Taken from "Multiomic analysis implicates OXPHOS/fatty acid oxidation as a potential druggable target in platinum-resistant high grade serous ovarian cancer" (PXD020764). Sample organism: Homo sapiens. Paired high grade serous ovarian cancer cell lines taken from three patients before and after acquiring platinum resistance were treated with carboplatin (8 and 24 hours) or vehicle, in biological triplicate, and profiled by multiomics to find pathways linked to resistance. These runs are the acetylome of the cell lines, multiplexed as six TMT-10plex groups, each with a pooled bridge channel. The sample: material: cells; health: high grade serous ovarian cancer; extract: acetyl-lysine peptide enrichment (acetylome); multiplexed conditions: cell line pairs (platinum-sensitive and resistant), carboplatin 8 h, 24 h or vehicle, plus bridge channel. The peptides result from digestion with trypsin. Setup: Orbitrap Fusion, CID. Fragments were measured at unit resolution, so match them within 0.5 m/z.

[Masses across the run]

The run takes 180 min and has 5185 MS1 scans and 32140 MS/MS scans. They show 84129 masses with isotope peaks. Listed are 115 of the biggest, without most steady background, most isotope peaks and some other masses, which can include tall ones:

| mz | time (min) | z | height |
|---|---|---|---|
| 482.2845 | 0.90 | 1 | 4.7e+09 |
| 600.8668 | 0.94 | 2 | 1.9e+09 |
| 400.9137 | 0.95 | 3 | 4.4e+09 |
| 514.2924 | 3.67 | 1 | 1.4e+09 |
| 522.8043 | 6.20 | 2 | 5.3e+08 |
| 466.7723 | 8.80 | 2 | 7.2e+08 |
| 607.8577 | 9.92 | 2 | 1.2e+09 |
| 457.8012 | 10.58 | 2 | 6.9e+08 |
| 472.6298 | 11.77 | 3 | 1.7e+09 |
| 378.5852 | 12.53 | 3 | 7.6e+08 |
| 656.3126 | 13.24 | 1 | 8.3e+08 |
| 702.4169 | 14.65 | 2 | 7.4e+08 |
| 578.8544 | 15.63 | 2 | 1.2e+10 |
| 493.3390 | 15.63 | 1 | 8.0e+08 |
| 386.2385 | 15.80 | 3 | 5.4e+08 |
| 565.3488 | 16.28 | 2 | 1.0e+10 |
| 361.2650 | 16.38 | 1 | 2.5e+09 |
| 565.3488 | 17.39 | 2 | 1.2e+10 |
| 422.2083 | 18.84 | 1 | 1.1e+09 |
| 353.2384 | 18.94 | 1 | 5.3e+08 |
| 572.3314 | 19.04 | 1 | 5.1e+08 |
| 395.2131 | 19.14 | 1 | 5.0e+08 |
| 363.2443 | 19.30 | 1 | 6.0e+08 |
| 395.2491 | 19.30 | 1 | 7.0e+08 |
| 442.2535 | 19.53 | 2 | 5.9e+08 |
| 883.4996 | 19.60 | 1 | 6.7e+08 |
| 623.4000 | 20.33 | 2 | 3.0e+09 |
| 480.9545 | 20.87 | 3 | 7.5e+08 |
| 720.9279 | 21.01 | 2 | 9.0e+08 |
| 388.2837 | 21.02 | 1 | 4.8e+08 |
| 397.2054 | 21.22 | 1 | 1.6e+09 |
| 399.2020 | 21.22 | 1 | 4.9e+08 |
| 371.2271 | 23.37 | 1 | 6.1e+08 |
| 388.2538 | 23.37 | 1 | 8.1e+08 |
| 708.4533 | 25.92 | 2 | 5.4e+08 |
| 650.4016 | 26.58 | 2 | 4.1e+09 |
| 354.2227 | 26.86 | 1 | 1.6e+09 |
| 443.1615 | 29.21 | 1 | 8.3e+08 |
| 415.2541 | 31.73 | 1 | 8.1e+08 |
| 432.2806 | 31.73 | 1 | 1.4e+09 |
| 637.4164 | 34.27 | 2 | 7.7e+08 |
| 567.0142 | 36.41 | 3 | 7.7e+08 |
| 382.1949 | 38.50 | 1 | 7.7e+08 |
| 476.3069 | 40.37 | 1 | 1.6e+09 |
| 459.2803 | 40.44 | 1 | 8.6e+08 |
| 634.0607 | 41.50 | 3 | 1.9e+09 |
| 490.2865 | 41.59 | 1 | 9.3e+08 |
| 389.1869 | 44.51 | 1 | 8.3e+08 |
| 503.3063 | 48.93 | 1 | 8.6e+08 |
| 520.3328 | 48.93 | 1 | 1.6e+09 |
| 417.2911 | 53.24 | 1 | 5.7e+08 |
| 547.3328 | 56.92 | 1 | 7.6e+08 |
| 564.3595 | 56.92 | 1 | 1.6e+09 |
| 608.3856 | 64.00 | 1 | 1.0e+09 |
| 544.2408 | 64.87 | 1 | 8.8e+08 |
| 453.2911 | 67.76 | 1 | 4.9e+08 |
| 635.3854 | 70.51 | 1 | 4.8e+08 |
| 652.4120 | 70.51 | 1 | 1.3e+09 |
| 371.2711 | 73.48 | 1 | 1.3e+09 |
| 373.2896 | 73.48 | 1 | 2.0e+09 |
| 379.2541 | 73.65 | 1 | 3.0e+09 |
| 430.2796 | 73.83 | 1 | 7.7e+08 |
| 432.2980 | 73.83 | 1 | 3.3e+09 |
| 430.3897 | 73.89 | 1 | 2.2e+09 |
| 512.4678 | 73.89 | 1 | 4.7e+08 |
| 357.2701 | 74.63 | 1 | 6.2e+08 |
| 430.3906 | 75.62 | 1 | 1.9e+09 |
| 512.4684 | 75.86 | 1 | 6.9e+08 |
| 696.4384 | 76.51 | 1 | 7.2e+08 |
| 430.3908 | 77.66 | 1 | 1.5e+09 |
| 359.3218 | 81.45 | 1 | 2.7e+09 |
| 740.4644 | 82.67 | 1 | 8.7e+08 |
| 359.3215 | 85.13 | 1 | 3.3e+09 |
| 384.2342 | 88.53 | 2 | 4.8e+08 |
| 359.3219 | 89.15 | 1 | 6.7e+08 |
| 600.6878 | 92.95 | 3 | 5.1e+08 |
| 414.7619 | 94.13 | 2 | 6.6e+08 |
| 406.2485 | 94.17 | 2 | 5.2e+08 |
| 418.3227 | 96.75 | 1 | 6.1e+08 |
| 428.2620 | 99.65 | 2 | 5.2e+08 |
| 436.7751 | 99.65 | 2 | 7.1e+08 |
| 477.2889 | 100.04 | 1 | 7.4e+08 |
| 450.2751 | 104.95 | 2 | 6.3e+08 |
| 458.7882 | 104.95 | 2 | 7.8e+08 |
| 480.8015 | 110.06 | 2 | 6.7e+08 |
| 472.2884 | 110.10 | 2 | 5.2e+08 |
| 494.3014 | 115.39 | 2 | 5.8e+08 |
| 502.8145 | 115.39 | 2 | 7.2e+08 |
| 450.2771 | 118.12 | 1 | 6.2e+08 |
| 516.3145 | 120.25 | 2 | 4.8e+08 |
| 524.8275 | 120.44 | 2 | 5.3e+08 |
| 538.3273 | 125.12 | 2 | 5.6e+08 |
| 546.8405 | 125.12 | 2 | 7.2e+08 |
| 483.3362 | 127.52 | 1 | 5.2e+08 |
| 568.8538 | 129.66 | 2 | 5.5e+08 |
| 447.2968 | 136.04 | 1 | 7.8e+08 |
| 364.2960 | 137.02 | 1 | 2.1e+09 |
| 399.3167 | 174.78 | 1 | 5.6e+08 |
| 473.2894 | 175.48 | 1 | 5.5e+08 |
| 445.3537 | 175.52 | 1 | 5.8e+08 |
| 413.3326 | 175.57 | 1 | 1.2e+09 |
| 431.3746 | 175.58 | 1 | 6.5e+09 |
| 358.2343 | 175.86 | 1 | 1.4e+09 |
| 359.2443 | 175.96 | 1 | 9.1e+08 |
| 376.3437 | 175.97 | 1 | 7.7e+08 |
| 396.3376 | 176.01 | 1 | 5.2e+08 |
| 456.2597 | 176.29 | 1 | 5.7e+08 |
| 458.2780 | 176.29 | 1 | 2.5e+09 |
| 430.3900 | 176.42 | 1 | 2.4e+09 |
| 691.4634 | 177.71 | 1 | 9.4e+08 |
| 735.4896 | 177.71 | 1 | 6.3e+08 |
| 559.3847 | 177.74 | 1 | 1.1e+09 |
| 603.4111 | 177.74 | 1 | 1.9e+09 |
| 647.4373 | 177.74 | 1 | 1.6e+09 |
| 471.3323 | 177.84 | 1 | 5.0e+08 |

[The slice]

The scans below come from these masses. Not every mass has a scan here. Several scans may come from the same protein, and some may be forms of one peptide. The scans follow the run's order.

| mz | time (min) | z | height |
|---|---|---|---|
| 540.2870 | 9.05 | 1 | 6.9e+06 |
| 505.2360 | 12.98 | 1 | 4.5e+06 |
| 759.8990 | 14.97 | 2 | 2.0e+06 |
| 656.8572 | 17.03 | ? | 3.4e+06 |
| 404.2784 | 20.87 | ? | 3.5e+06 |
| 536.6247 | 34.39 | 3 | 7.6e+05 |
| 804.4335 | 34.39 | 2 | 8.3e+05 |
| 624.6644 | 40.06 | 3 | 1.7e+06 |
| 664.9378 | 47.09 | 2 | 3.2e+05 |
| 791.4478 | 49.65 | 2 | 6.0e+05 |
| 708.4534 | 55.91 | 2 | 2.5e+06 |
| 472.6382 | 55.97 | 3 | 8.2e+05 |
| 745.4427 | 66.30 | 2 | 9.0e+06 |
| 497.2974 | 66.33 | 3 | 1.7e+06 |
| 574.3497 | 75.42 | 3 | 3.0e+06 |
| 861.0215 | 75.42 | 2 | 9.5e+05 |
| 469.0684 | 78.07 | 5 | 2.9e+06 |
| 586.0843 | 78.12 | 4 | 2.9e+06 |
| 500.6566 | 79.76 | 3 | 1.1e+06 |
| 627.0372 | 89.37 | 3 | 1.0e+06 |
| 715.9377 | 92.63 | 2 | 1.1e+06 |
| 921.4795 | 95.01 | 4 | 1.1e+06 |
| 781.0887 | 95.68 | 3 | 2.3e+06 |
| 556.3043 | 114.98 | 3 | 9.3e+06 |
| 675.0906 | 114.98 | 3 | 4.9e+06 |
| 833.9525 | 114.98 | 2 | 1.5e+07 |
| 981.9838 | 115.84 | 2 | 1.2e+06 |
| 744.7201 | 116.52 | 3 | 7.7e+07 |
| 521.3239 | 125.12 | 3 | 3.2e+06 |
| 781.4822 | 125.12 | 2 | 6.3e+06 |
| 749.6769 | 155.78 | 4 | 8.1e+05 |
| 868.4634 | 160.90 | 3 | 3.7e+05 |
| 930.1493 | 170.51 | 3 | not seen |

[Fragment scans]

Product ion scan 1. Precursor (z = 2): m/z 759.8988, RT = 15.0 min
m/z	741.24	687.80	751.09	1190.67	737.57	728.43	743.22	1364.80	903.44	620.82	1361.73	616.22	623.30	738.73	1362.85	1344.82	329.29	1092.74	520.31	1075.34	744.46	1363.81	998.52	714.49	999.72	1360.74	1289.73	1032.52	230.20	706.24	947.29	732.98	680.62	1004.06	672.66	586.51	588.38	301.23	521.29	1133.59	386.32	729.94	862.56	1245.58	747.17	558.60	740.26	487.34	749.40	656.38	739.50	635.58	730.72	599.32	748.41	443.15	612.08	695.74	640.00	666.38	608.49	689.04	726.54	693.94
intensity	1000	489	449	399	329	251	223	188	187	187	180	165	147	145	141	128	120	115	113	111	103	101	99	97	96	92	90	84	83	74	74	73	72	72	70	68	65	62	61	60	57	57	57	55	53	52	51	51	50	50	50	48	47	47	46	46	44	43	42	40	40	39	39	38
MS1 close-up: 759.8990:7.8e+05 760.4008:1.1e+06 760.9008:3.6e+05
Sequence: [TMT6plex]-VGTEC[Carbamidomethyl]GNQK[Acetyl]VR
Estimated probability: 0.99
Also possible: none close
Assigned peaks: y6 = 743.22, y7 +C[Carbamidomethyl] = 903.44, y8 +E = 1032.52, y9 +T = 1133.59, y10 +G = 1190.67, b1 +[TMT6plex]-V = 329.29, b2 +G = 386.32, b3 +T = 487.34, b4 +E = 616.22, b7 +C[Carbamidomethyl]GN = 947.29, b8 +Q = 1075.34, b9 +K[Acetyl] = 1245.58, b9²⁺ = 623.30, b10 +V = 1344.82, a1 = 301.23, a4 = 588.38, p-H2O²⁺ = 751.09

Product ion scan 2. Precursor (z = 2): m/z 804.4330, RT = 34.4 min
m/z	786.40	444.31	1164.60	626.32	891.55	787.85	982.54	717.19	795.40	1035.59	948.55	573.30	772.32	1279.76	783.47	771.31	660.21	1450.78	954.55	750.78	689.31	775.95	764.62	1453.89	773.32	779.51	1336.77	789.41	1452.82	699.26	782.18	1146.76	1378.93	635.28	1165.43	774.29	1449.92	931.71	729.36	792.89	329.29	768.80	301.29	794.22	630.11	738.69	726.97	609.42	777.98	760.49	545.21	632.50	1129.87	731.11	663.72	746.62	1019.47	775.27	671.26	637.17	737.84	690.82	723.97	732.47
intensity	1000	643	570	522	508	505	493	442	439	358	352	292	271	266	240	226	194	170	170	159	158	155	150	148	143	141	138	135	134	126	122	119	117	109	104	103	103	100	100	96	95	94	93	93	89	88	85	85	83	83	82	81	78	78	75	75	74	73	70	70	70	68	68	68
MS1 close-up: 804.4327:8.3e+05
Sequence: [TMT6plex]-VDESGPPAPSK[Acetyl]PR
Estimated probability: 0.99
Also possible: none close
Assigned peaks: y5 = 626.32, y8 +PPA = 891.55, y9 +G = 948.55, y10 +S = 1035.59, y11 +E = 1164.60, y12 +D = 1279.76, b1 +[TMT6plex]-V = 329.29, b2 +D = 444.31, b3 +E = 573.30, b8 = 982.54, b11 +PSK[Acetyl] = 1336.77, y5-NH3 = 609.42, a1 = 301.29, a3 = 545.21, a5 = 689.31, a8 = 954.55, b5 or b12²⁺ = 717.19, p-H2O²⁺ = 795.40, y11+i = 1165.43

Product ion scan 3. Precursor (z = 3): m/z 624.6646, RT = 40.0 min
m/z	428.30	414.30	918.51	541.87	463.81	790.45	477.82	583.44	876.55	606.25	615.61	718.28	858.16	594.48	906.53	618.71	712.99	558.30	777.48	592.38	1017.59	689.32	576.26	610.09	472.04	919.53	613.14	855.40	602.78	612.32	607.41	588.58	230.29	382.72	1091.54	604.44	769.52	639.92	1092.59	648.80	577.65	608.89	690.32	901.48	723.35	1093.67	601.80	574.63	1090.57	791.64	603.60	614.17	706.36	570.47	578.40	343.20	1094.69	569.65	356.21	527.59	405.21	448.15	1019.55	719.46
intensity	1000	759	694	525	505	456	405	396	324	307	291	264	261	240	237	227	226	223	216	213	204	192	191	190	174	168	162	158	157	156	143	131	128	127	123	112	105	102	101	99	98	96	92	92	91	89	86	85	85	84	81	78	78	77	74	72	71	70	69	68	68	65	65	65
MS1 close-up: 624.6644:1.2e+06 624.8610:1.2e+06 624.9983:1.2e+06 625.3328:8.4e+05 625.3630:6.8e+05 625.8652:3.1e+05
Sequence: [TMT6plex]-TGK[Acetyl]C[Carbamidomethyl]HVQTIQLC[Carbamidomethyl]R
Estimated probability: 0.99
Also possible: none close
Assigned peaks: y3 +LC[Carbamidomethyl]R = 448.15, y4 +Q = 576.26, y5 +I = 689.32, y6 +T = 790.45, y7 +Q = 918.51, y8 +V = 1017.59, y9²⁺ +H = 577.65, b3 +[TMT6plex]-TGK[Acetyl] = 558.30, b4 +C[Carbamidomethyl] = 718.28, b5 +H = 855.40, b5²⁺ = 428.30, b6²⁺ +V = 477.82, b7²⁺ +Q = 541.87, b8²⁺ +T = 592.38, b10²⁺ +IQ = 712.99, b11²⁺ +L = 769.52, b8-H2O²⁺ = 583.44, b9-H2O²⁺ = 639.92, b9²⁺ or y10-H2O²⁺ = 648.80, p-H2O³⁺ = 618.71, y5+i = 690.32, b4+i = 719.46, y6+i = 791.64, y7+i = 919.53

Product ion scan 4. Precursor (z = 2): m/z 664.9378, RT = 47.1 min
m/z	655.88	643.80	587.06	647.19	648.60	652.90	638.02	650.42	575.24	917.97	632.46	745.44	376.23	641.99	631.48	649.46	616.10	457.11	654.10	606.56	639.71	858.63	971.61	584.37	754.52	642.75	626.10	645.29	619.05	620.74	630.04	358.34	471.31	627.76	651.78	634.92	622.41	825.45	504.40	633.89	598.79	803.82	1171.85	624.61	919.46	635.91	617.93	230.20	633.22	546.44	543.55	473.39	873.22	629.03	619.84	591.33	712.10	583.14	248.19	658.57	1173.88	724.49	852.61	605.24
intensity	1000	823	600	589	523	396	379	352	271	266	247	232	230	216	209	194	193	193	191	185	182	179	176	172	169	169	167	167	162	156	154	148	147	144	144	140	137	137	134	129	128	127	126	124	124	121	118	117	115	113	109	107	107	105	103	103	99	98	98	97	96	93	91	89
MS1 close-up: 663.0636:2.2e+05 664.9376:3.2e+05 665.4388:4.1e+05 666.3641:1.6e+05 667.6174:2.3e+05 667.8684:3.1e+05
Sequence: [TMT6plex]-QLIK[Acetyl]AQK[TMT6plex]
Estimated probability: 0.85
Also possible: none close
Assigned peaks: y1 +K[TMT6plex] = 376.23, y2 +Q = 504.40, y3 +A = 575.24, y4 +K[Acetyl] = 745.44, y5 +I = 858.63, y6 +L = 971.61, b2 +[TMT6plex]-QL = 471.31, b3 +I = 584.37, b4 +K[Acetyl] = 754.52, b5 +A = 825.45, p-H2O²⁺ = 655.88

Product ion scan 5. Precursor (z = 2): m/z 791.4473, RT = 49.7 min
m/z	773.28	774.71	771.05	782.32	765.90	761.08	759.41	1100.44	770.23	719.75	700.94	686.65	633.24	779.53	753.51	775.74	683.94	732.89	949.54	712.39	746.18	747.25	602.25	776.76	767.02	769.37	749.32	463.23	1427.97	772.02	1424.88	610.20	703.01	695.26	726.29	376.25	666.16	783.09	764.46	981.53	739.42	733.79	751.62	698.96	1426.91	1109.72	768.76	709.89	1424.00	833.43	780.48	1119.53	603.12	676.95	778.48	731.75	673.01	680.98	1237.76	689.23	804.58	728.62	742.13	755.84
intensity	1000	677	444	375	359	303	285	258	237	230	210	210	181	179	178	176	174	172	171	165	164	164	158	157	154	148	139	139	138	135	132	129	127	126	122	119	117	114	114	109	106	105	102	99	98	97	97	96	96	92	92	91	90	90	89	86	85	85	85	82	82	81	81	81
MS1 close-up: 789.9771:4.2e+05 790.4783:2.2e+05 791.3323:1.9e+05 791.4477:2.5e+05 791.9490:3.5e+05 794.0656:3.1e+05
Sequence: [TMT6plex]-DQEFTVK[Acetyl]SK[TMT6plex]
Estimated probability: 0.90
Also possible: none close
Assigned peaks: y1 +K[TMT6plex] = 376.25, y2 +S = 463.23, y3 +K[Acetyl] = 633.24, y7 = 1109.72, y8 +Q = 1237.76, b3 +[TMT6plex]-DQE = 602.25, b4 +F = 749.32, b6 +TV = 949.54, b7 +K[Acetyl] = 1119.53, y5 or b5-NH3 = 833.43, p-H2O²⁺ = 782.32

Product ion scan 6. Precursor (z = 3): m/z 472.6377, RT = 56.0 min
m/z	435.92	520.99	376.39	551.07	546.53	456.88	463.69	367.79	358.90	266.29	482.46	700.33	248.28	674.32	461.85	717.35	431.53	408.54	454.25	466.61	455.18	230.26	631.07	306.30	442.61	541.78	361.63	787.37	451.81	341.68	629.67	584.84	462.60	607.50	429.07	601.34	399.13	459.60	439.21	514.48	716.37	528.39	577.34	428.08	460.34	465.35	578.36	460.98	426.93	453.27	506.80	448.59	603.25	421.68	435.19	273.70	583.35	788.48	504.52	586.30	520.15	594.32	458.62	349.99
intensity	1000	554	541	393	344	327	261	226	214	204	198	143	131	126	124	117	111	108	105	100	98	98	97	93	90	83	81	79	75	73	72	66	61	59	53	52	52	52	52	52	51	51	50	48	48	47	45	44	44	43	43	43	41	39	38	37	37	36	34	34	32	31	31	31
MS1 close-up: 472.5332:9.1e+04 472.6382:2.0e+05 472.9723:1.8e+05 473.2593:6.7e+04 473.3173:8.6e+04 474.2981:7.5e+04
Sequence: [TMT6plex]-GNISVK[Acetyl]AVK[TMT6plex]
Estimated probability: 0.90
Also possible: none close
Assigned peaks: y1 +K[TMT6plex] = 376.39, y3 +AV = 546.53, y4²⁺ +K[Acetyl] = 358.90, y5²⁺ +V = 408.54, b3 +[TMT6plex]-GNI = 514.48, b4 +S = 601.34, b5 +V = 700.33, b6²⁺ +K[Acetyl] = 435.92, b8²⁺ +AV = 520.99

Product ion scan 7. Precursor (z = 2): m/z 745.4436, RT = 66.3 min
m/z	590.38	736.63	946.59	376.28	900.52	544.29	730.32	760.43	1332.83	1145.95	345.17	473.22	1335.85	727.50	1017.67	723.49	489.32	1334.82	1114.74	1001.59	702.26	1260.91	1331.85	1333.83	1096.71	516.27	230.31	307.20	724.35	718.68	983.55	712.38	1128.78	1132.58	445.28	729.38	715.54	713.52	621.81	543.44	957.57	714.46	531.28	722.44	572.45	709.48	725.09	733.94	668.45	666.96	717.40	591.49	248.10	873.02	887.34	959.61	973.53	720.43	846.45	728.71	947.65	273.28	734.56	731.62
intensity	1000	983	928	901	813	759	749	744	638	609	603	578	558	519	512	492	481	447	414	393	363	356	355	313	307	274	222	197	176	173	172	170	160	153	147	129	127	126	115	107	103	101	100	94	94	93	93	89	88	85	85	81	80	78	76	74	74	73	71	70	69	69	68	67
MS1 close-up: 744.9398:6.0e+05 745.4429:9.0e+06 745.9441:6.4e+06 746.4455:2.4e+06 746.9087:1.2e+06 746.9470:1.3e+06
Sequence: [TMT6plex]-DQAWK[Acetyl]TLK[TMT6plex]
Estimated probability: 0.99
Also possible: none close
Assigned peaks: y1 +K[TMT6plex] = 376.28, y2 +L = 489.32, y3 +T = 590.38, y4 +K[Acetyl] = 760.43, y5 +W = 946.59, y6 +A = 1017.67, b1 +[TMT6plex]-D = 345.17, b2 +Q = 473.22, b3 +A = 544.29, b4 +W = 730.32, b5 +K[Acetyl] = 900.52, b6 +T = 1001.59, b7 +L = 1114.74, y3-H2O = 572.45, b4-H2O = 712.38, b6-H2O = 983.55, a2 = 445.28, a3 = 516.27, a6 = 973.53, p-H2O²⁺ = 736.63, y3+i = 591.49, y5+i = 947.65

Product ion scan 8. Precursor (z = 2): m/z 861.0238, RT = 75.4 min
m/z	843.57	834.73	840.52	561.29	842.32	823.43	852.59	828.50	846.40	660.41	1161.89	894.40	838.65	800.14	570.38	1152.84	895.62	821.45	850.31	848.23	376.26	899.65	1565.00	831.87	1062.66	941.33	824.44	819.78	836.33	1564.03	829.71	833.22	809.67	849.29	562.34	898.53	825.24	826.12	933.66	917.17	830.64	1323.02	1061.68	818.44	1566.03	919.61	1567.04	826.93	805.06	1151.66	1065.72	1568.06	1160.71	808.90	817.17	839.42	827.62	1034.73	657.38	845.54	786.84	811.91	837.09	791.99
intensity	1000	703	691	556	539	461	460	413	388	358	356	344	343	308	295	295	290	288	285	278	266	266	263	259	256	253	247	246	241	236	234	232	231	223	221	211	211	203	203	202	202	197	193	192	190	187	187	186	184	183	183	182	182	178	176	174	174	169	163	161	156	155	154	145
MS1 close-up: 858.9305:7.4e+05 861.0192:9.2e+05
Sequence: [TMT6plex]-GLGLSK[Acetyl]AYVGQK[TMT6plex]
Estimated probability: 0.99
Also possible: none close
Assigned peaks: y1 +K[TMT6plex] = 376.26, y3 +GQ = 561.29, y4 +V = 660.41, y5 +Y = 823.43, y6 +A = 894.40, y8 +SK[Acetyl] = 1151.66, b4 = 570.38, b5 +S = 657.38, b6 +K[Acetyl] = 827.62, b7 +A = 898.53, b8 +Y = 1061.68, b9 +V = 1160.71, y3+i = 562.34, y5+i = 824.44

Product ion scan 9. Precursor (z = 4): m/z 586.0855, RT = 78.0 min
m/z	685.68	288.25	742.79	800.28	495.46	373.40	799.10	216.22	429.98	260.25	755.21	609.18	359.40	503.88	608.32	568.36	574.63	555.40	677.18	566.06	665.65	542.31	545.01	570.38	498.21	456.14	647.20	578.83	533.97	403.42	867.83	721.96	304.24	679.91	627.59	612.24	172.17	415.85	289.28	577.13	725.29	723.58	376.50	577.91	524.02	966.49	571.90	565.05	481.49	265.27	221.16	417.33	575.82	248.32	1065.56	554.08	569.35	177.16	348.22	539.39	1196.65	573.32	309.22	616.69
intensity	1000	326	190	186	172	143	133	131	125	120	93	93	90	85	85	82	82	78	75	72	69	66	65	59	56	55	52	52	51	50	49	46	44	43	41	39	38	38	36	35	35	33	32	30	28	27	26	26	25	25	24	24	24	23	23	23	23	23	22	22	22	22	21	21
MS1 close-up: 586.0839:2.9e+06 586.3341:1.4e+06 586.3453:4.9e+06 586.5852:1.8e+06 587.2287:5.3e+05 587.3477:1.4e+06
Sequence: [TMT6plex]-QHLHLMVQLLRPQDDIR
Estimated probability: 0.99
Also possible: none close
Assigned peaks: y2 +IR = 288.25, y3 +D = 403.42, y10²⁺ = 627.59, y11²⁺ +V = 677.18, y12²⁺ +M = 742.79, y13²⁺ +L = 799.10, b3 +[TMT6plex]-QHL = 608.32, b4²⁺ +H = 373.40, b5²⁺ +L = 429.98, b8²⁺ +MVQ = 609.18, b9²⁺ +L = 665.65, b10²⁺ +L = 721.96, b11²⁺ +R = 800.28, b15³⁺ = 685.68

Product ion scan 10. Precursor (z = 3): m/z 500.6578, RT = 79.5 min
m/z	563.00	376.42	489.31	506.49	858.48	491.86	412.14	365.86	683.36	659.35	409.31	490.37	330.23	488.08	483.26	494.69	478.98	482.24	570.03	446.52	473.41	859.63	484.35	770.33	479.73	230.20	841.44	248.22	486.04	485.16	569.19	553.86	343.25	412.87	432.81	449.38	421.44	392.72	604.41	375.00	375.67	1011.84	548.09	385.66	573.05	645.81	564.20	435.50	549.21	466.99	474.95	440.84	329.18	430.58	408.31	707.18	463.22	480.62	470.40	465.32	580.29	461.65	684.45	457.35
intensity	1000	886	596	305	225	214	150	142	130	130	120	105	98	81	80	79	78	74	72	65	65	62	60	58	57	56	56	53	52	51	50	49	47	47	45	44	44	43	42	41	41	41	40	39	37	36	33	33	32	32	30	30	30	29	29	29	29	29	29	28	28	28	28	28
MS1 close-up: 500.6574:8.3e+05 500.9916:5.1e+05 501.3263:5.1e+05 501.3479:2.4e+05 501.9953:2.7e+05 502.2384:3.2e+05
Sequence: [TMT6plex]-VALQEAK[Acetyl]LK[TMT6plex]
Estimated probability: 0.85
Also possible: none close
Assigned peaks: y1 +K[TMT6plex] = 376.42, y2 +L = 489.31, y3 +K[Acetyl] = 659.35, y4²⁺ +A = 365.86, b1 +[TMT6plex]-V = 329.18, b5 = 770.33, b6 +A = 841.44, b7²⁺ +K[Acetyl] = 506.49, b8²⁺ +L = 563.00, b6-H2O²⁺ = 412.14, y3²⁺ or y6³⁺ = 330.23, y2+i = 490.37

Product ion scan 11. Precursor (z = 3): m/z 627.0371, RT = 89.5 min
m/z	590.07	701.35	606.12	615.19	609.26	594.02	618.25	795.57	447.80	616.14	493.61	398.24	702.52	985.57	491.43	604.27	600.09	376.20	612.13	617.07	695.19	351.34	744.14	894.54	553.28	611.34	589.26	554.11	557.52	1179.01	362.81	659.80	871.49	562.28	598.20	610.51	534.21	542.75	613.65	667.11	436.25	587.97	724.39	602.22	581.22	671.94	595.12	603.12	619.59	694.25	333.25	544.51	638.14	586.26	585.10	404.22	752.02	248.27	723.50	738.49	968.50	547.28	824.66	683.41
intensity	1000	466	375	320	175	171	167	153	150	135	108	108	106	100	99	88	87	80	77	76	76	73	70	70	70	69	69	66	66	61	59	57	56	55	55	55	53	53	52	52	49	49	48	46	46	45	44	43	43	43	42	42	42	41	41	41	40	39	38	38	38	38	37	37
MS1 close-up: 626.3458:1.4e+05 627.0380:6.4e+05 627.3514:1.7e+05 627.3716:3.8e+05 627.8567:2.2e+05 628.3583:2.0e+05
Sequence: [TMT6plex]-PAGVLGAVNK[Acetyl]PLSATGR
Estimated probability: 0.99
Also possible: none close
Assigned peaks: y3 +TGR = 333.25, y4 +A = 404.22, y5 +S = 491.43, y6 +L = 604.27, y7 +P = 701.35, y8 +K[Acetyl] = 871.49, y8²⁺ = 436.25, y9 +N = 985.57, y9²⁺ = 493.61, y10²⁺ +V = 542.75, b2 +[TMT6plex]-PA = 398.24, b6 = 724.39, b7 +A = 795.57, b8 +V = 894.54, b8²⁺ = 447.80, b10²⁺ +NK[Acetyl] = 590.07, b13²⁺ +PLS = 738.49, b15²⁺ +AT = 824.66, y7-H2O = 683.41, y9-NH3 = 968.50, y7+i = 702.52

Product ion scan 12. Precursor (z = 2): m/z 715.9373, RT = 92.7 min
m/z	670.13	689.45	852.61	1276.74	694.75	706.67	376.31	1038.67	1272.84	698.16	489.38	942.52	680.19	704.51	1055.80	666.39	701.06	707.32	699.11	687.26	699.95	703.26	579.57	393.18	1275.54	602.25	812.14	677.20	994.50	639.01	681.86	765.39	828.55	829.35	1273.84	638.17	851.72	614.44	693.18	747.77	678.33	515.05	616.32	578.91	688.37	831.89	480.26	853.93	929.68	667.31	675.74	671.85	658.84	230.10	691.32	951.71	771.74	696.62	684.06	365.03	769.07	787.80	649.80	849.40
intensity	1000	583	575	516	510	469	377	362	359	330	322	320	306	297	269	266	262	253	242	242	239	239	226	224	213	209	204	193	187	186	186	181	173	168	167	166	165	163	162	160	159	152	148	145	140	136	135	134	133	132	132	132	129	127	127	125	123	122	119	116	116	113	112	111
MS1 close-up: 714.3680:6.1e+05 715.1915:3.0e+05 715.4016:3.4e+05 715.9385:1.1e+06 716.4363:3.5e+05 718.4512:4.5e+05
Sequence: [TMT6plex]-YSVSYLLK[TMT6plex]
Estimated probability: 0.99
Also possible: none close
Assigned peaks: y1 +K[TMT6plex] = 376.31, y2 +L = 489.38, y4 +YL = 765.39, y5 +S = 852.61, y6 +V = 951.71, y7 +S = 1038.67, b1 +[TMT6plex]-Y = 393.18, b2 +S = 480.26, b4 +VS = 666.39, b6 +YL = 942.52, p-H2O²⁺ = 706.67, b4+i = 667.31

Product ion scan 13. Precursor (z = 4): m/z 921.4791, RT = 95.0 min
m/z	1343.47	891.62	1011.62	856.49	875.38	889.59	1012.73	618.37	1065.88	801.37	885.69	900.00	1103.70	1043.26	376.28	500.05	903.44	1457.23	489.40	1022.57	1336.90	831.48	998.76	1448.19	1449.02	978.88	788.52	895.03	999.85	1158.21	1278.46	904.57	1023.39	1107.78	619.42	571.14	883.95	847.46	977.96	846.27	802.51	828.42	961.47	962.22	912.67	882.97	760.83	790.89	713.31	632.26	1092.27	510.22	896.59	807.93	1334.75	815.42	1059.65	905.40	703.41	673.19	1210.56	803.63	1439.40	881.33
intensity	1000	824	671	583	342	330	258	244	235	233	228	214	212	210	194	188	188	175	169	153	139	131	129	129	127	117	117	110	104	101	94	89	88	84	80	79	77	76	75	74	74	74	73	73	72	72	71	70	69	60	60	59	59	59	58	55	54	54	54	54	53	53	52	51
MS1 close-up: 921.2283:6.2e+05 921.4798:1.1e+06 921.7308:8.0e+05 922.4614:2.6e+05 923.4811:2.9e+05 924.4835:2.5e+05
Sequence: [TMT6plex]-EPSEEPLPMETEEEDPK[TMT6plex]EEPIK[Acetyl]EIK[TMT6plex] isolated at M+1
Estimated probability: 0.99
Also possible: none close
Assigned peaks: y1 +K[TMT6plex] = 376.28, y2 +I = 489.40, y3 +E = 618.37, y4 +K[Acetyl] = 788.52, y6 +PI = 998.76, y6²⁺ = 500.05, y10²⁺ = 856.49, y18³⁺ = 891.62, b5 = 801.37, b7 +PL = 1011.62, b18²⁺ = 1278.46, b21²⁺ +EPI = 1448.19, b22³⁺ +K[Acetyl] = 1022.57, b12-H2O²⁺ = 790.89, y3+i = 619.42, b5+i = 802.51, y6+i = 999.85, b7+i = 1012.73

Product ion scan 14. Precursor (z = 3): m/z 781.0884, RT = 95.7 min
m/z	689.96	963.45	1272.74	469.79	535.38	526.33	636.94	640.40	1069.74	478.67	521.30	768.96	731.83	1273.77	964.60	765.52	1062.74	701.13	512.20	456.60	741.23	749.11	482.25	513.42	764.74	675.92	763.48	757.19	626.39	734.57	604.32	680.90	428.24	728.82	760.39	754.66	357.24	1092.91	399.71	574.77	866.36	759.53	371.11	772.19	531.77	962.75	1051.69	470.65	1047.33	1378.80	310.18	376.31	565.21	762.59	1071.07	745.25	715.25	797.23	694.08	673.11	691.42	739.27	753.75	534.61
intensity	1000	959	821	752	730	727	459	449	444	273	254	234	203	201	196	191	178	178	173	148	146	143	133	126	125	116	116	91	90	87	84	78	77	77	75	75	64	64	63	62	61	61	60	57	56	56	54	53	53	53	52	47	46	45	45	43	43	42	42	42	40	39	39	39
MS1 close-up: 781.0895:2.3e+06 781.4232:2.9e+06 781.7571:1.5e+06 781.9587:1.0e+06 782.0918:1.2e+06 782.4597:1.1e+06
Sequence: [TMT6plex]-FGK[Acetyl]HGGTIPIVPTAEFQDR
Estimated probability: 0.99
Also possible: none close
Assigned peaks: y4 = 565.21, y6 +AE = 765.52, y7 +T = 866.36, y8 +P = 963.45, y8²⁺ = 482.25, y9 +V = 1062.74, y9²⁺ = 531.77, y11 +PI = 1272.74, b3 +[TMT6plex]-FGK[Acetyl] = 604.32, b7²⁺ = 478.67, b8 +I = 1069.74, b8²⁺ = 535.38, b10²⁺ +PI = 640.40, b11 +V = 1378.80, b11²⁺ = 689.96, b16²⁺ = 962.75, y14-H2O²⁺ = 763.48, b8-H2O = 1051.69, b13³⁺ or b8-H2O²⁺ = 526.33, y11²⁺ or y17³⁺ = 636.94, y8+i = 964.60, y11+i = 1273.77

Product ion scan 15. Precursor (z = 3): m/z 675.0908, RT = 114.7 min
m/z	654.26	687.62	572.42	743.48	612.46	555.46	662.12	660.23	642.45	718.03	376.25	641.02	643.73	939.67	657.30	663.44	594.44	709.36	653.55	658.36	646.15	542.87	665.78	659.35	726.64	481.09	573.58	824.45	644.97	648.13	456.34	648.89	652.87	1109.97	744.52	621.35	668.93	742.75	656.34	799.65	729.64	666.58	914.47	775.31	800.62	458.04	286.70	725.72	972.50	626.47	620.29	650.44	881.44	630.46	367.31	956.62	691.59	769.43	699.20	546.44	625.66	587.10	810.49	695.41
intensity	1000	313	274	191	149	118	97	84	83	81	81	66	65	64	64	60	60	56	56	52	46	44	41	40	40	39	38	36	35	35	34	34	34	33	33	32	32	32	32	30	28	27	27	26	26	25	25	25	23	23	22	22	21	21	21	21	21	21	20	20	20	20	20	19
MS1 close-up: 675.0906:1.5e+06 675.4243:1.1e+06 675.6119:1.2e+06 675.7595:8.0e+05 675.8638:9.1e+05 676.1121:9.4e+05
Sequence: [TMT6plex]-IISVTPVK[Acetyl]NIDPVK[TMT6plex]
Estimated probability: 0.99
Also possible: none close
Assigned peaks: y1 +K[TMT6plex] = 376.25, y3 +PV = 572.42, y4 +D = 687.62, y6 +NI = 914.47, y7²⁺ +K[Acetyl] = 542.87, y9²⁺ +PV = 641.02, y10²⁺ +T = 691.59, b2 +[TMT6plex]-II = 456.34, b4 +SV = 642.45, b5 +T = 743.48, b7 +PV = 939.67, b9²⁺ +K[Acetyl]N = 612.46, b10²⁺ +I = 668.93, b8²⁺ or y3-NH3 = 555.46, b10-H2O²⁺ or b10-NH3²⁺ = 660.23, y3+i = 573.58, b5+i = 744.52

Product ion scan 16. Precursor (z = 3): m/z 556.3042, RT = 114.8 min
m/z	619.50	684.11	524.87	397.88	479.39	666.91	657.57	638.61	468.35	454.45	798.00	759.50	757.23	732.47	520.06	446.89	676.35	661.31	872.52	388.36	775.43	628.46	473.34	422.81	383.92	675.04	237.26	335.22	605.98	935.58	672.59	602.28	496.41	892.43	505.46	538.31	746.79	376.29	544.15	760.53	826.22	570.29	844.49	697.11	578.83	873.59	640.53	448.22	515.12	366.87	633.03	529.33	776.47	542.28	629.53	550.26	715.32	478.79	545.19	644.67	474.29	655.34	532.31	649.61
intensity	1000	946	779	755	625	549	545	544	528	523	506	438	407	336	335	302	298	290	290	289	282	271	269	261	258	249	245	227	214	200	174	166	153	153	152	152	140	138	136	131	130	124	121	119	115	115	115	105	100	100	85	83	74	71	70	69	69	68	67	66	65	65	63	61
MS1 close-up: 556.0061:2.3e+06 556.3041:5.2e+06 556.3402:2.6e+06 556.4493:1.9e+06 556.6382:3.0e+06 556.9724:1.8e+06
Sequence: [TMT6plex]-SVLFVC[Carbamidomethyl]LGNIC[Carbamidomethyl]R
Estimated probability: 0.99
Also possible: none close
Assigned peaks: y2 +C[Carbamidomethyl]R = 335.22, y3 +I = 448.22, y5 +GN = 619.50, y6 +L = 732.47, y6²⁺ = 366.87, y7 +C[Carbamidomethyl] = 892.43, y7²⁺ = 446.89, y8²⁺ +V = 496.41, b3 +[TMT6plex]-SVL = 529.33, b5 +FV = 775.43, b6 +C[Carbamidomethyl] = 935.58, b6²⁺ = 468.35, b7²⁺ +L = 524.87, b10²⁺ +GNI = 666.91, b11²⁺ +C[Carbamidomethyl] = 746.79, y5-NH3 = 602.28, y6-NH3 = 715.32, a2 or b5²⁺ = 388.36, b4 or y11²⁺ = 676.35, b5+i = 776.47

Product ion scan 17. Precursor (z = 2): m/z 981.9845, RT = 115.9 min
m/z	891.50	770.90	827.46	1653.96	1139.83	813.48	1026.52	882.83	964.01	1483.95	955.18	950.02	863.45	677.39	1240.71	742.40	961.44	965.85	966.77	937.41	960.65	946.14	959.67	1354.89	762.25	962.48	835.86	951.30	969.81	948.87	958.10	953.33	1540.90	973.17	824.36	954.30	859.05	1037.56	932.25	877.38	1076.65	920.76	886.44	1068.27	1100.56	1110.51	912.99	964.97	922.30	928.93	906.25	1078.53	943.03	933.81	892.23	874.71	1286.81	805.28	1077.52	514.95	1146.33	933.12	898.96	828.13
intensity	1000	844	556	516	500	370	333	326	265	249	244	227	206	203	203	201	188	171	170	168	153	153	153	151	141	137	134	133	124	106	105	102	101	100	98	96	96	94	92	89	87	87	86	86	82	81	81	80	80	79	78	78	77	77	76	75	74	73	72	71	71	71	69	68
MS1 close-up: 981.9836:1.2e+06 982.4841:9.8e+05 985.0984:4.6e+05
Sequence: [TMT6plex]-HFYWYLTNEGIQY
Estimated probability: 0.99
Also possible: none close
Assigned peaks: y7 = 824.36, y8 +L = 937.41, y9 +Y = 1100.56, y10 +W = 1286.81, b3 +[TMT6plex]-HFY = 677.39, b4 +W = 863.45, b5 +Y = 1026.52, b6 +L = 1139.83, b7 +T = 1240.71, b8 +N = 1354.89, b9 +E = 1483.95, b10 +G = 1540.90, b10²⁺ = 770.90, b11 +I = 1653.96, b11²⁺ = 827.46, b12²⁺ +Q = 891.50, p-H2O²⁺ = 973.17

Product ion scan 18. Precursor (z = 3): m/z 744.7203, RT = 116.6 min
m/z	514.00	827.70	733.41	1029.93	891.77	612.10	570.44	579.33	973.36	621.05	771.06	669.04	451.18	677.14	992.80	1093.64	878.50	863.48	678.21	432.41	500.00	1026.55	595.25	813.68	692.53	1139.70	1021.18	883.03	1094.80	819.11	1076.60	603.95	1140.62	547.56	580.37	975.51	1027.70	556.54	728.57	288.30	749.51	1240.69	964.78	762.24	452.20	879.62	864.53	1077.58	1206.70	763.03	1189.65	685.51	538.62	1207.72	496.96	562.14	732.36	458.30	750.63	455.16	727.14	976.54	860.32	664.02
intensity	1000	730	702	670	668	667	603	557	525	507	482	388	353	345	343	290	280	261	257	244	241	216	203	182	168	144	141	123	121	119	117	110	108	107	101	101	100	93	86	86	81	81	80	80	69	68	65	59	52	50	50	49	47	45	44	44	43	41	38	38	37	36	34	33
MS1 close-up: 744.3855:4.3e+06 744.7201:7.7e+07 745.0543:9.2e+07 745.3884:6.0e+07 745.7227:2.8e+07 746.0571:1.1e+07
Relative to scan 17, the neutral mass is about 269.18 Da heavier. Shared peaks include that scan's b4, b5, b6, b7, b10²⁺, b11²⁺ and b12²⁺. Shifted by that mass: scan 17's y7 to 1093.64 (y9 here), y8 to 1206.70 (y10 here).
Sequence: [TMT6plex]-HFYWYLTNEGIQYLR
Estimated probability: 0.99
Also possible: none close
Assigned peaks: y2 +LR = 288.30, y3 +Y = 451.18, y4 +Q = 579.33, y5 +I = 692.53, y6 +G = 749.51, y7 +E = 878.50, y8 +N = 992.80, y8²⁺ = 496.96, y9 +T = 1093.64, y9²⁺ = 547.56, y10 +L = 1206.70, y10²⁺ = 603.95, y11²⁺ +Y = 685.51, b4 = 863.48, b4²⁺ = 432.41, b5 +Y = 1026.55, b5²⁺ = 514.00, b6 +L = 1139.70, b6²⁺ = 570.44, b7 +T = 1240.69, b7²⁺ = 621.05, b10²⁺ +NEG = 771.06, b11²⁺ +I = 827.70, b12²⁺ +Q = 891.77, b13²⁺ +Y = 973.36, b14²⁺ +L = 1029.93, y6-NH3 = 732.36, y8-NH3 = 975.51, y9-NH3 = 1076.60, y10-NH3 = 1189.65, b7-H2O²⁺ = 612.10, b8-H2O²⁺ = 669.04, b9-H2O²⁺ = 733.41, y3+i = 452.20, y4+i = 580.37, y6+i = 750.63, b4+i = 864.53, y7+i = 879.62, y8-NH3+i = 976.54, b5+i = 1027.70, y9-NH3+i = 1077.58, y9+i = 1094.80, b6+i = 1140.62, y10+i = 1207.72

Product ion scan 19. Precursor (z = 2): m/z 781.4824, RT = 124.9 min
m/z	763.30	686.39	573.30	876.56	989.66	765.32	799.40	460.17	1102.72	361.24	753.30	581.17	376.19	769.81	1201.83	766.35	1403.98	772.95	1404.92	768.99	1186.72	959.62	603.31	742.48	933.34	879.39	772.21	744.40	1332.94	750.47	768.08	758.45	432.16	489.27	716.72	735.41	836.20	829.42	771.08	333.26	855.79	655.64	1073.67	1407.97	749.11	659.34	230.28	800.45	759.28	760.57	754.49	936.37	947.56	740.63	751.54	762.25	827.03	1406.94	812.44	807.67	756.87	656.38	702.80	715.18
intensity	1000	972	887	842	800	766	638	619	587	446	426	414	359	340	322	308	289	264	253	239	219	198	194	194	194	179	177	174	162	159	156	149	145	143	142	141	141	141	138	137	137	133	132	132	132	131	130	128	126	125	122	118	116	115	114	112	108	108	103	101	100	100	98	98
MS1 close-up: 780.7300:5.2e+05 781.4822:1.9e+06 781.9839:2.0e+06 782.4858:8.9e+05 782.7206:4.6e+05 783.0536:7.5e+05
Sequence: [TMT6plex]-MVILLC[Carbamidomethyl]NLK[TMT6plex]
Estimated probability: 0.99
Also possible: none close
Assigned peaks: y1 +K[TMT6plex] = 376.19, y2 +L = 489.27, y3 +N = 603.31, y4 +C[Carbamidomethyl] = 763.30, y5 +L = 876.56, y6 +L = 989.66, y7 +I = 1102.72, y8 +V = 1201.83, b1 +[TMT6plex]-M = 361.24, b2 +V = 460.17, b3 +I = 573.30, b4 +L = 686.39, b5 +L = 799.40, b6 +C[Carbamidomethyl] = 959.62, b7 +N = 1073.67, b8 +L = 1186.72, a1 = 333.26, a2 = 432.16, b5+i = 800.45

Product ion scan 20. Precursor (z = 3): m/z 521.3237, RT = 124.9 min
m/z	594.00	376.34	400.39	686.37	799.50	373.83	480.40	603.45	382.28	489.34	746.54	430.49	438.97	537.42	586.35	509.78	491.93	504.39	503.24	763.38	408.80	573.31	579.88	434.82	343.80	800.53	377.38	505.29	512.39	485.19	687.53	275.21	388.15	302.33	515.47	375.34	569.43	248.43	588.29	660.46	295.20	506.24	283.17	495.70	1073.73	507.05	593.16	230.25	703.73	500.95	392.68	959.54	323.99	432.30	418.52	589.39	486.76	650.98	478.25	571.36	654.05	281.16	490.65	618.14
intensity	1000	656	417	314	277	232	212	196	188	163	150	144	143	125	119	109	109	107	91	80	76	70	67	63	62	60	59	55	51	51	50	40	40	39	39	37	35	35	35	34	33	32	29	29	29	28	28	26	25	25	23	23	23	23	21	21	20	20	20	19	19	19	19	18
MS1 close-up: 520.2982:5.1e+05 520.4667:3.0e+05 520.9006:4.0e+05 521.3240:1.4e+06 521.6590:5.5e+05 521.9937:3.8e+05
The same neutral mass as scan 19, at another charge and at about the same time. Recurring here: scan 19's b3, b4, b5, b6, y1, y2, y3 and y4.
Sequence: [TMT6plex]-MVILLC[Carbamidomethyl]NLK[TMT6plex]
Estimated probability: 0.99
Also possible: none close
Assigned peaks: y1 +K[TMT6plex] = 376.34, y2 +L = 489.34, y3 +N = 603.45, y4 +C[Carbamidomethyl] = 763.38, y4²⁺ = 382.28, y5²⁺ +L = 438.97, b3 +[TMT6plex]-MVI = 573.31, b4 +L = 686.37, b4²⁺ = 343.80, b5 +L = 799.50, b5²⁺ = 400.39, b6 +C[Carbamidomethyl] = 959.54, b6²⁺ = 480.40, b7²⁺ +N = 537.42, b8²⁺ +L = 594.00, y3-NH3 = 586.35, a2 = 432.30, y1+i = 377.38, b4+i = 687.53, b5+i = 800.53

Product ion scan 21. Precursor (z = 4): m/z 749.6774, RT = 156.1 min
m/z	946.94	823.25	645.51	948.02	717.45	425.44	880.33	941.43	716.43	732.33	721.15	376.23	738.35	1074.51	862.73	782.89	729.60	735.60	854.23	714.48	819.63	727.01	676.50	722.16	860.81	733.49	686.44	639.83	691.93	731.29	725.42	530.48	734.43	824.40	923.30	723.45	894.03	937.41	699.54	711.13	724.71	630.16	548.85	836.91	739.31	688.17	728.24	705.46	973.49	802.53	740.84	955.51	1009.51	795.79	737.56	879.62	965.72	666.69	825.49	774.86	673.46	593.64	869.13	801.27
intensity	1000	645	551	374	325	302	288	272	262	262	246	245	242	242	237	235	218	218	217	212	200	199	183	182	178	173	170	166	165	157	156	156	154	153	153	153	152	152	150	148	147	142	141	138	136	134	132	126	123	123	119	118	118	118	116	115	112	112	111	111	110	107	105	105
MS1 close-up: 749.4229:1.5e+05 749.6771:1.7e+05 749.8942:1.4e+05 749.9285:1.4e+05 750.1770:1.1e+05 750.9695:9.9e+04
Sequence: [TMT6plex]-SVLFVC[Carbamidomethyl]LGNIC[Carbamidomethyl]RSPIAEAVFRK[TMT6plex] isolated at M+1
Estimated probability: 0.45
Also possible: none close
Assigned peaks: y1 +K[TMT6plex] = 376.23, y5²⁺ = 425.44, b4 = 676.50, b15²⁺ = 973.49, y19³⁺ or y12-H2O²⁺ = 823.25

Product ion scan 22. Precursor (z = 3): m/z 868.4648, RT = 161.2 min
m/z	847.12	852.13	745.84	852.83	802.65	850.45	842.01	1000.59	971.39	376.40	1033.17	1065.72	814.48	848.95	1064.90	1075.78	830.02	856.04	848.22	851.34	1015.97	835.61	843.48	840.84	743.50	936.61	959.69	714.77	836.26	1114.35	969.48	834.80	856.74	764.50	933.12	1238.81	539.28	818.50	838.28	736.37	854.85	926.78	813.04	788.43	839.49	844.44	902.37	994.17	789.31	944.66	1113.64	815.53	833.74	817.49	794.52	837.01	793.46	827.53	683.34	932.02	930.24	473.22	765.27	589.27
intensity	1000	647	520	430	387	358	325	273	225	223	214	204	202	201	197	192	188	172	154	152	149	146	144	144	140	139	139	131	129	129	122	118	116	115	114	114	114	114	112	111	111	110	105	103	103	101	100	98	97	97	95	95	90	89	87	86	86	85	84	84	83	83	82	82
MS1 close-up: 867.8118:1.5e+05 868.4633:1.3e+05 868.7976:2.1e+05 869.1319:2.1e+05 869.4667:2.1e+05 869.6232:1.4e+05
Sequence: [TMT6plex]-FVIFPIEYHDIWQM[Oxidation]YK[TMT6plex]
Estimated probability: 0.99
Also possible: none close
Assigned peaks: y1 +K[TMT6plex] = 376.40, y2 +Y = 539.28, y4 +QM[Oxidation] = 814.48, y5 +W = 1000.59, y6 +I = 1113.64, y8²⁺ +HD = 683.34, y14²⁺ = 1064.90, y15²⁺ +V = 1114.35, b5 = 833.74, b7 +IE = 1075.78, b8 +Y = 1238.81, b10²⁺ +HD = 745.84, b11²⁺ +I = 802.65, b13²⁺ +WQ = 959.69, b14²⁺ +M[Oxidation] = 1033.17, y4+i = 815.53

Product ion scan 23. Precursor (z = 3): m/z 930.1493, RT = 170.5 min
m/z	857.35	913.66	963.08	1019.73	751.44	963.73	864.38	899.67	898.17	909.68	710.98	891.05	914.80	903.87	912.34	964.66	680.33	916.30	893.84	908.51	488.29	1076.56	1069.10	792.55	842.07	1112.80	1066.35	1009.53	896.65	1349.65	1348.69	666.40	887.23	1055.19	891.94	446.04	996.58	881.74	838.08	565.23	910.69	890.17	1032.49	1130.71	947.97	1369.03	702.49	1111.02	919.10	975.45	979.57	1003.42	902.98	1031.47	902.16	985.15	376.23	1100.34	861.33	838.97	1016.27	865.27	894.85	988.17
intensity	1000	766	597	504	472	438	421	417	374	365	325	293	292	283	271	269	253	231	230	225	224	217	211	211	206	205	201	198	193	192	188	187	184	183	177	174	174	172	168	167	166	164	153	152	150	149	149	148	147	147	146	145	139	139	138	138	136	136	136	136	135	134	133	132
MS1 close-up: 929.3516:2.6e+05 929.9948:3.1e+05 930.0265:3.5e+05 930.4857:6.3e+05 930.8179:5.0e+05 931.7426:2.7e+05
Sequence: [TMT6plex]-YGLFQHIC[Carbamidomethyl]TAYELVLADGSFVR
Estimated probability: 0.99
Also possible: none close
Assigned peaks: y5 = 565.23, y6 +D = 680.33, y7 +A = 751.44, y7²⁺ = 376.23, y8 +L = 864.38, y10 +LV = 1076.56, b6 = 975.45, b6²⁺ = 488.29, b9 +IC[Carbamidomethyl]T = 1349.65, b10²⁺ +A = 710.98, b11²⁺ +Y = 792.55, b12²⁺ +E = 857.35, b13²⁺ +L = 913.66, b14²⁺ +V = 963.08, b15²⁺ +L = 1019.73, b16²⁺ +A = 1055.19, b17²⁺ +D = 1112.80, y8+i = 865.27

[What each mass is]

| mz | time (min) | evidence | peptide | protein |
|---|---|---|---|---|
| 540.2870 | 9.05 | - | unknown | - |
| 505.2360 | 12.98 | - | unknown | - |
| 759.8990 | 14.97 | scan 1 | [TMT6plex]-VGTEC[Carbamidomethyl]GNQK[Acetyl]VR | FLNA |
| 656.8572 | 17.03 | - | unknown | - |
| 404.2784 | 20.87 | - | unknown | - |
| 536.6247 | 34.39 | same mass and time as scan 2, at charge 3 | [TMT6plex]-VDESGPPAPSK[Acetyl]PR | PDS5A |
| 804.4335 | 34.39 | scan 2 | [TMT6plex]-VDESGPPAPSK[Acetyl]PR | PDS5A |
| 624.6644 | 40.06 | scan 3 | [TMT6plex]-TGK[Acetyl]C[Carbamidomethyl]HVQTIQLC[Carbamidomethyl]R | PES1 |
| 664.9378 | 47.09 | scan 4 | [TMT6plex]-QLIK[Acetyl]AQK[TMT6plex] | DECR1 |
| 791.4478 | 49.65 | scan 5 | [TMT6plex]-DQEFTVK[Acetyl]SK[TMT6plex] | FLNA |
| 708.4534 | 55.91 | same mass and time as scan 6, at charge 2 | [TMT6plex]-GNISVK[Acetyl]AVK[TMT6plex] | CDK13 |
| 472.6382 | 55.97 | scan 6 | [TMT6plex]-GNISVK[Acetyl]AVK[TMT6plex] | CDK13 |
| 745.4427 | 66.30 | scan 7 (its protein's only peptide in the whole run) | [TMT6plex]-DQAWK[Acetyl]TLK[TMT6plex] | TADA3 (rests on one peptide) |
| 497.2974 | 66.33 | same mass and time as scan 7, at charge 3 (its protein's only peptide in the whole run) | [TMT6plex]-DQAWK[Acetyl]TLK[TMT6plex] | TADA3 (rests on one peptide) |
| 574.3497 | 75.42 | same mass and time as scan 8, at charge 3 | [TMT6plex]-GLGLSK[Acetyl]AYVGQK[TMT6plex] | FLNA |
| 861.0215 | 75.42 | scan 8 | [TMT6plex]-GLGLSK[Acetyl]AYVGQK[TMT6plex] | FLNA |
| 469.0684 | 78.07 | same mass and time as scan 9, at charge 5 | [TMT6plex]-QHLHLMVQLLRPQDDIR | SSH3 |
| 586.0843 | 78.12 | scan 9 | [TMT6plex]-QHLHLMVQLLRPQDDIR | SSH3 |
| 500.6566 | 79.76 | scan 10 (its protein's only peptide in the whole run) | [TMT6plex]-VALQEAK[Acetyl]LK[TMT6plex] | CCNL1 (rests on one peptide) |
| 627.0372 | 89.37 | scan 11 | [TMT6plex]-PAGVLGAVNK[Acetyl]PLSATGR | PDS5A |
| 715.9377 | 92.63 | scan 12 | [TMT6plex]-YSVSYLLK[TMT6plex] | FLNA |
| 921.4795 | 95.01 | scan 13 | [TMT6plex]-EPSEEPLPMETEEEDPK[TMT6plex]EEPIK[Acetyl]EIK[TMT6plex] isolated at M+1 | TCERG1 |
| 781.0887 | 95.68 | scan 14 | [TMT6plex]-FGK[Acetyl]HGGTIPIVPTAEFQDR | GLUD1 |
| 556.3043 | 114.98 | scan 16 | [TMT6plex]-SVLFVC[Carbamidomethyl]LGNIC[Carbamidomethyl]R | ACP1 |
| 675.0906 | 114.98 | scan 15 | [TMT6plex]-IISVTPVK[Acetyl]NIDPVK[TMT6plex] | PDS5A |
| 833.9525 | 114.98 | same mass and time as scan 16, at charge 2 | [TMT6plex]-SVLFVC[Carbamidomethyl]LGNIC[Carbamidomethyl]R | ACP1 |
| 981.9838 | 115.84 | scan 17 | [TMT6plex]-HFYWYLTNEGIQY | RPS10 |
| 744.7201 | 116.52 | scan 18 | [TMT6plex]-HFYWYLTNEGIQYLR | RPS10 |
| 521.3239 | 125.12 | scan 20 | [TMT6plex]-MVILLC[Carbamidomethyl]NLK[TMT6plex] | AIMP1 |
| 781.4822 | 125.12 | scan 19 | [TMT6plex]-MVILLC[Carbamidomethyl]NLK[TMT6plex] | AIMP1 |
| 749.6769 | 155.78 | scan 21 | [TMT6plex]-SVLFVC[Carbamidomethyl]LGNIC[Carbamidomethyl]RSPIAEAVFRK[TMT6plex] isolated at M+1 (only a guess) | ACP1, if the peptide is right |
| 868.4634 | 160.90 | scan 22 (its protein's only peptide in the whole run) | [TMT6plex]-FVIFPIEYHDIWQM[Oxidation]YK[TMT6plex] | RRM2 (rests on one peptide) |
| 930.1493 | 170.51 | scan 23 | [TMT6plex]-YGLFQHIC[Carbamidomethyl]TAYELVLADGSFVR | DHCR24 |

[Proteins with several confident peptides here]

- Scans 1, 5, 8 and 12: 4 peptides of Filamin-A (FLNA, P21333). These scans cover residues 570-580, 988-996, 2564-2575 and 2614-2621 of its 2647 residues.
- Scans 2, 11 and 15: 3 peptides of Sister chromatid cohesion protein PDS5 homolog A (PDS5A, Q29RF7). These scans cover residues 1137-1153, 1204-1217 and 1257-1269 of its 1337 residues.
- Scans 17 and 18: 2 peptides of Small ribosomal subunit protein eS10 (RPS10, P46783). These scans cover residues 66-80 of its 165 residues.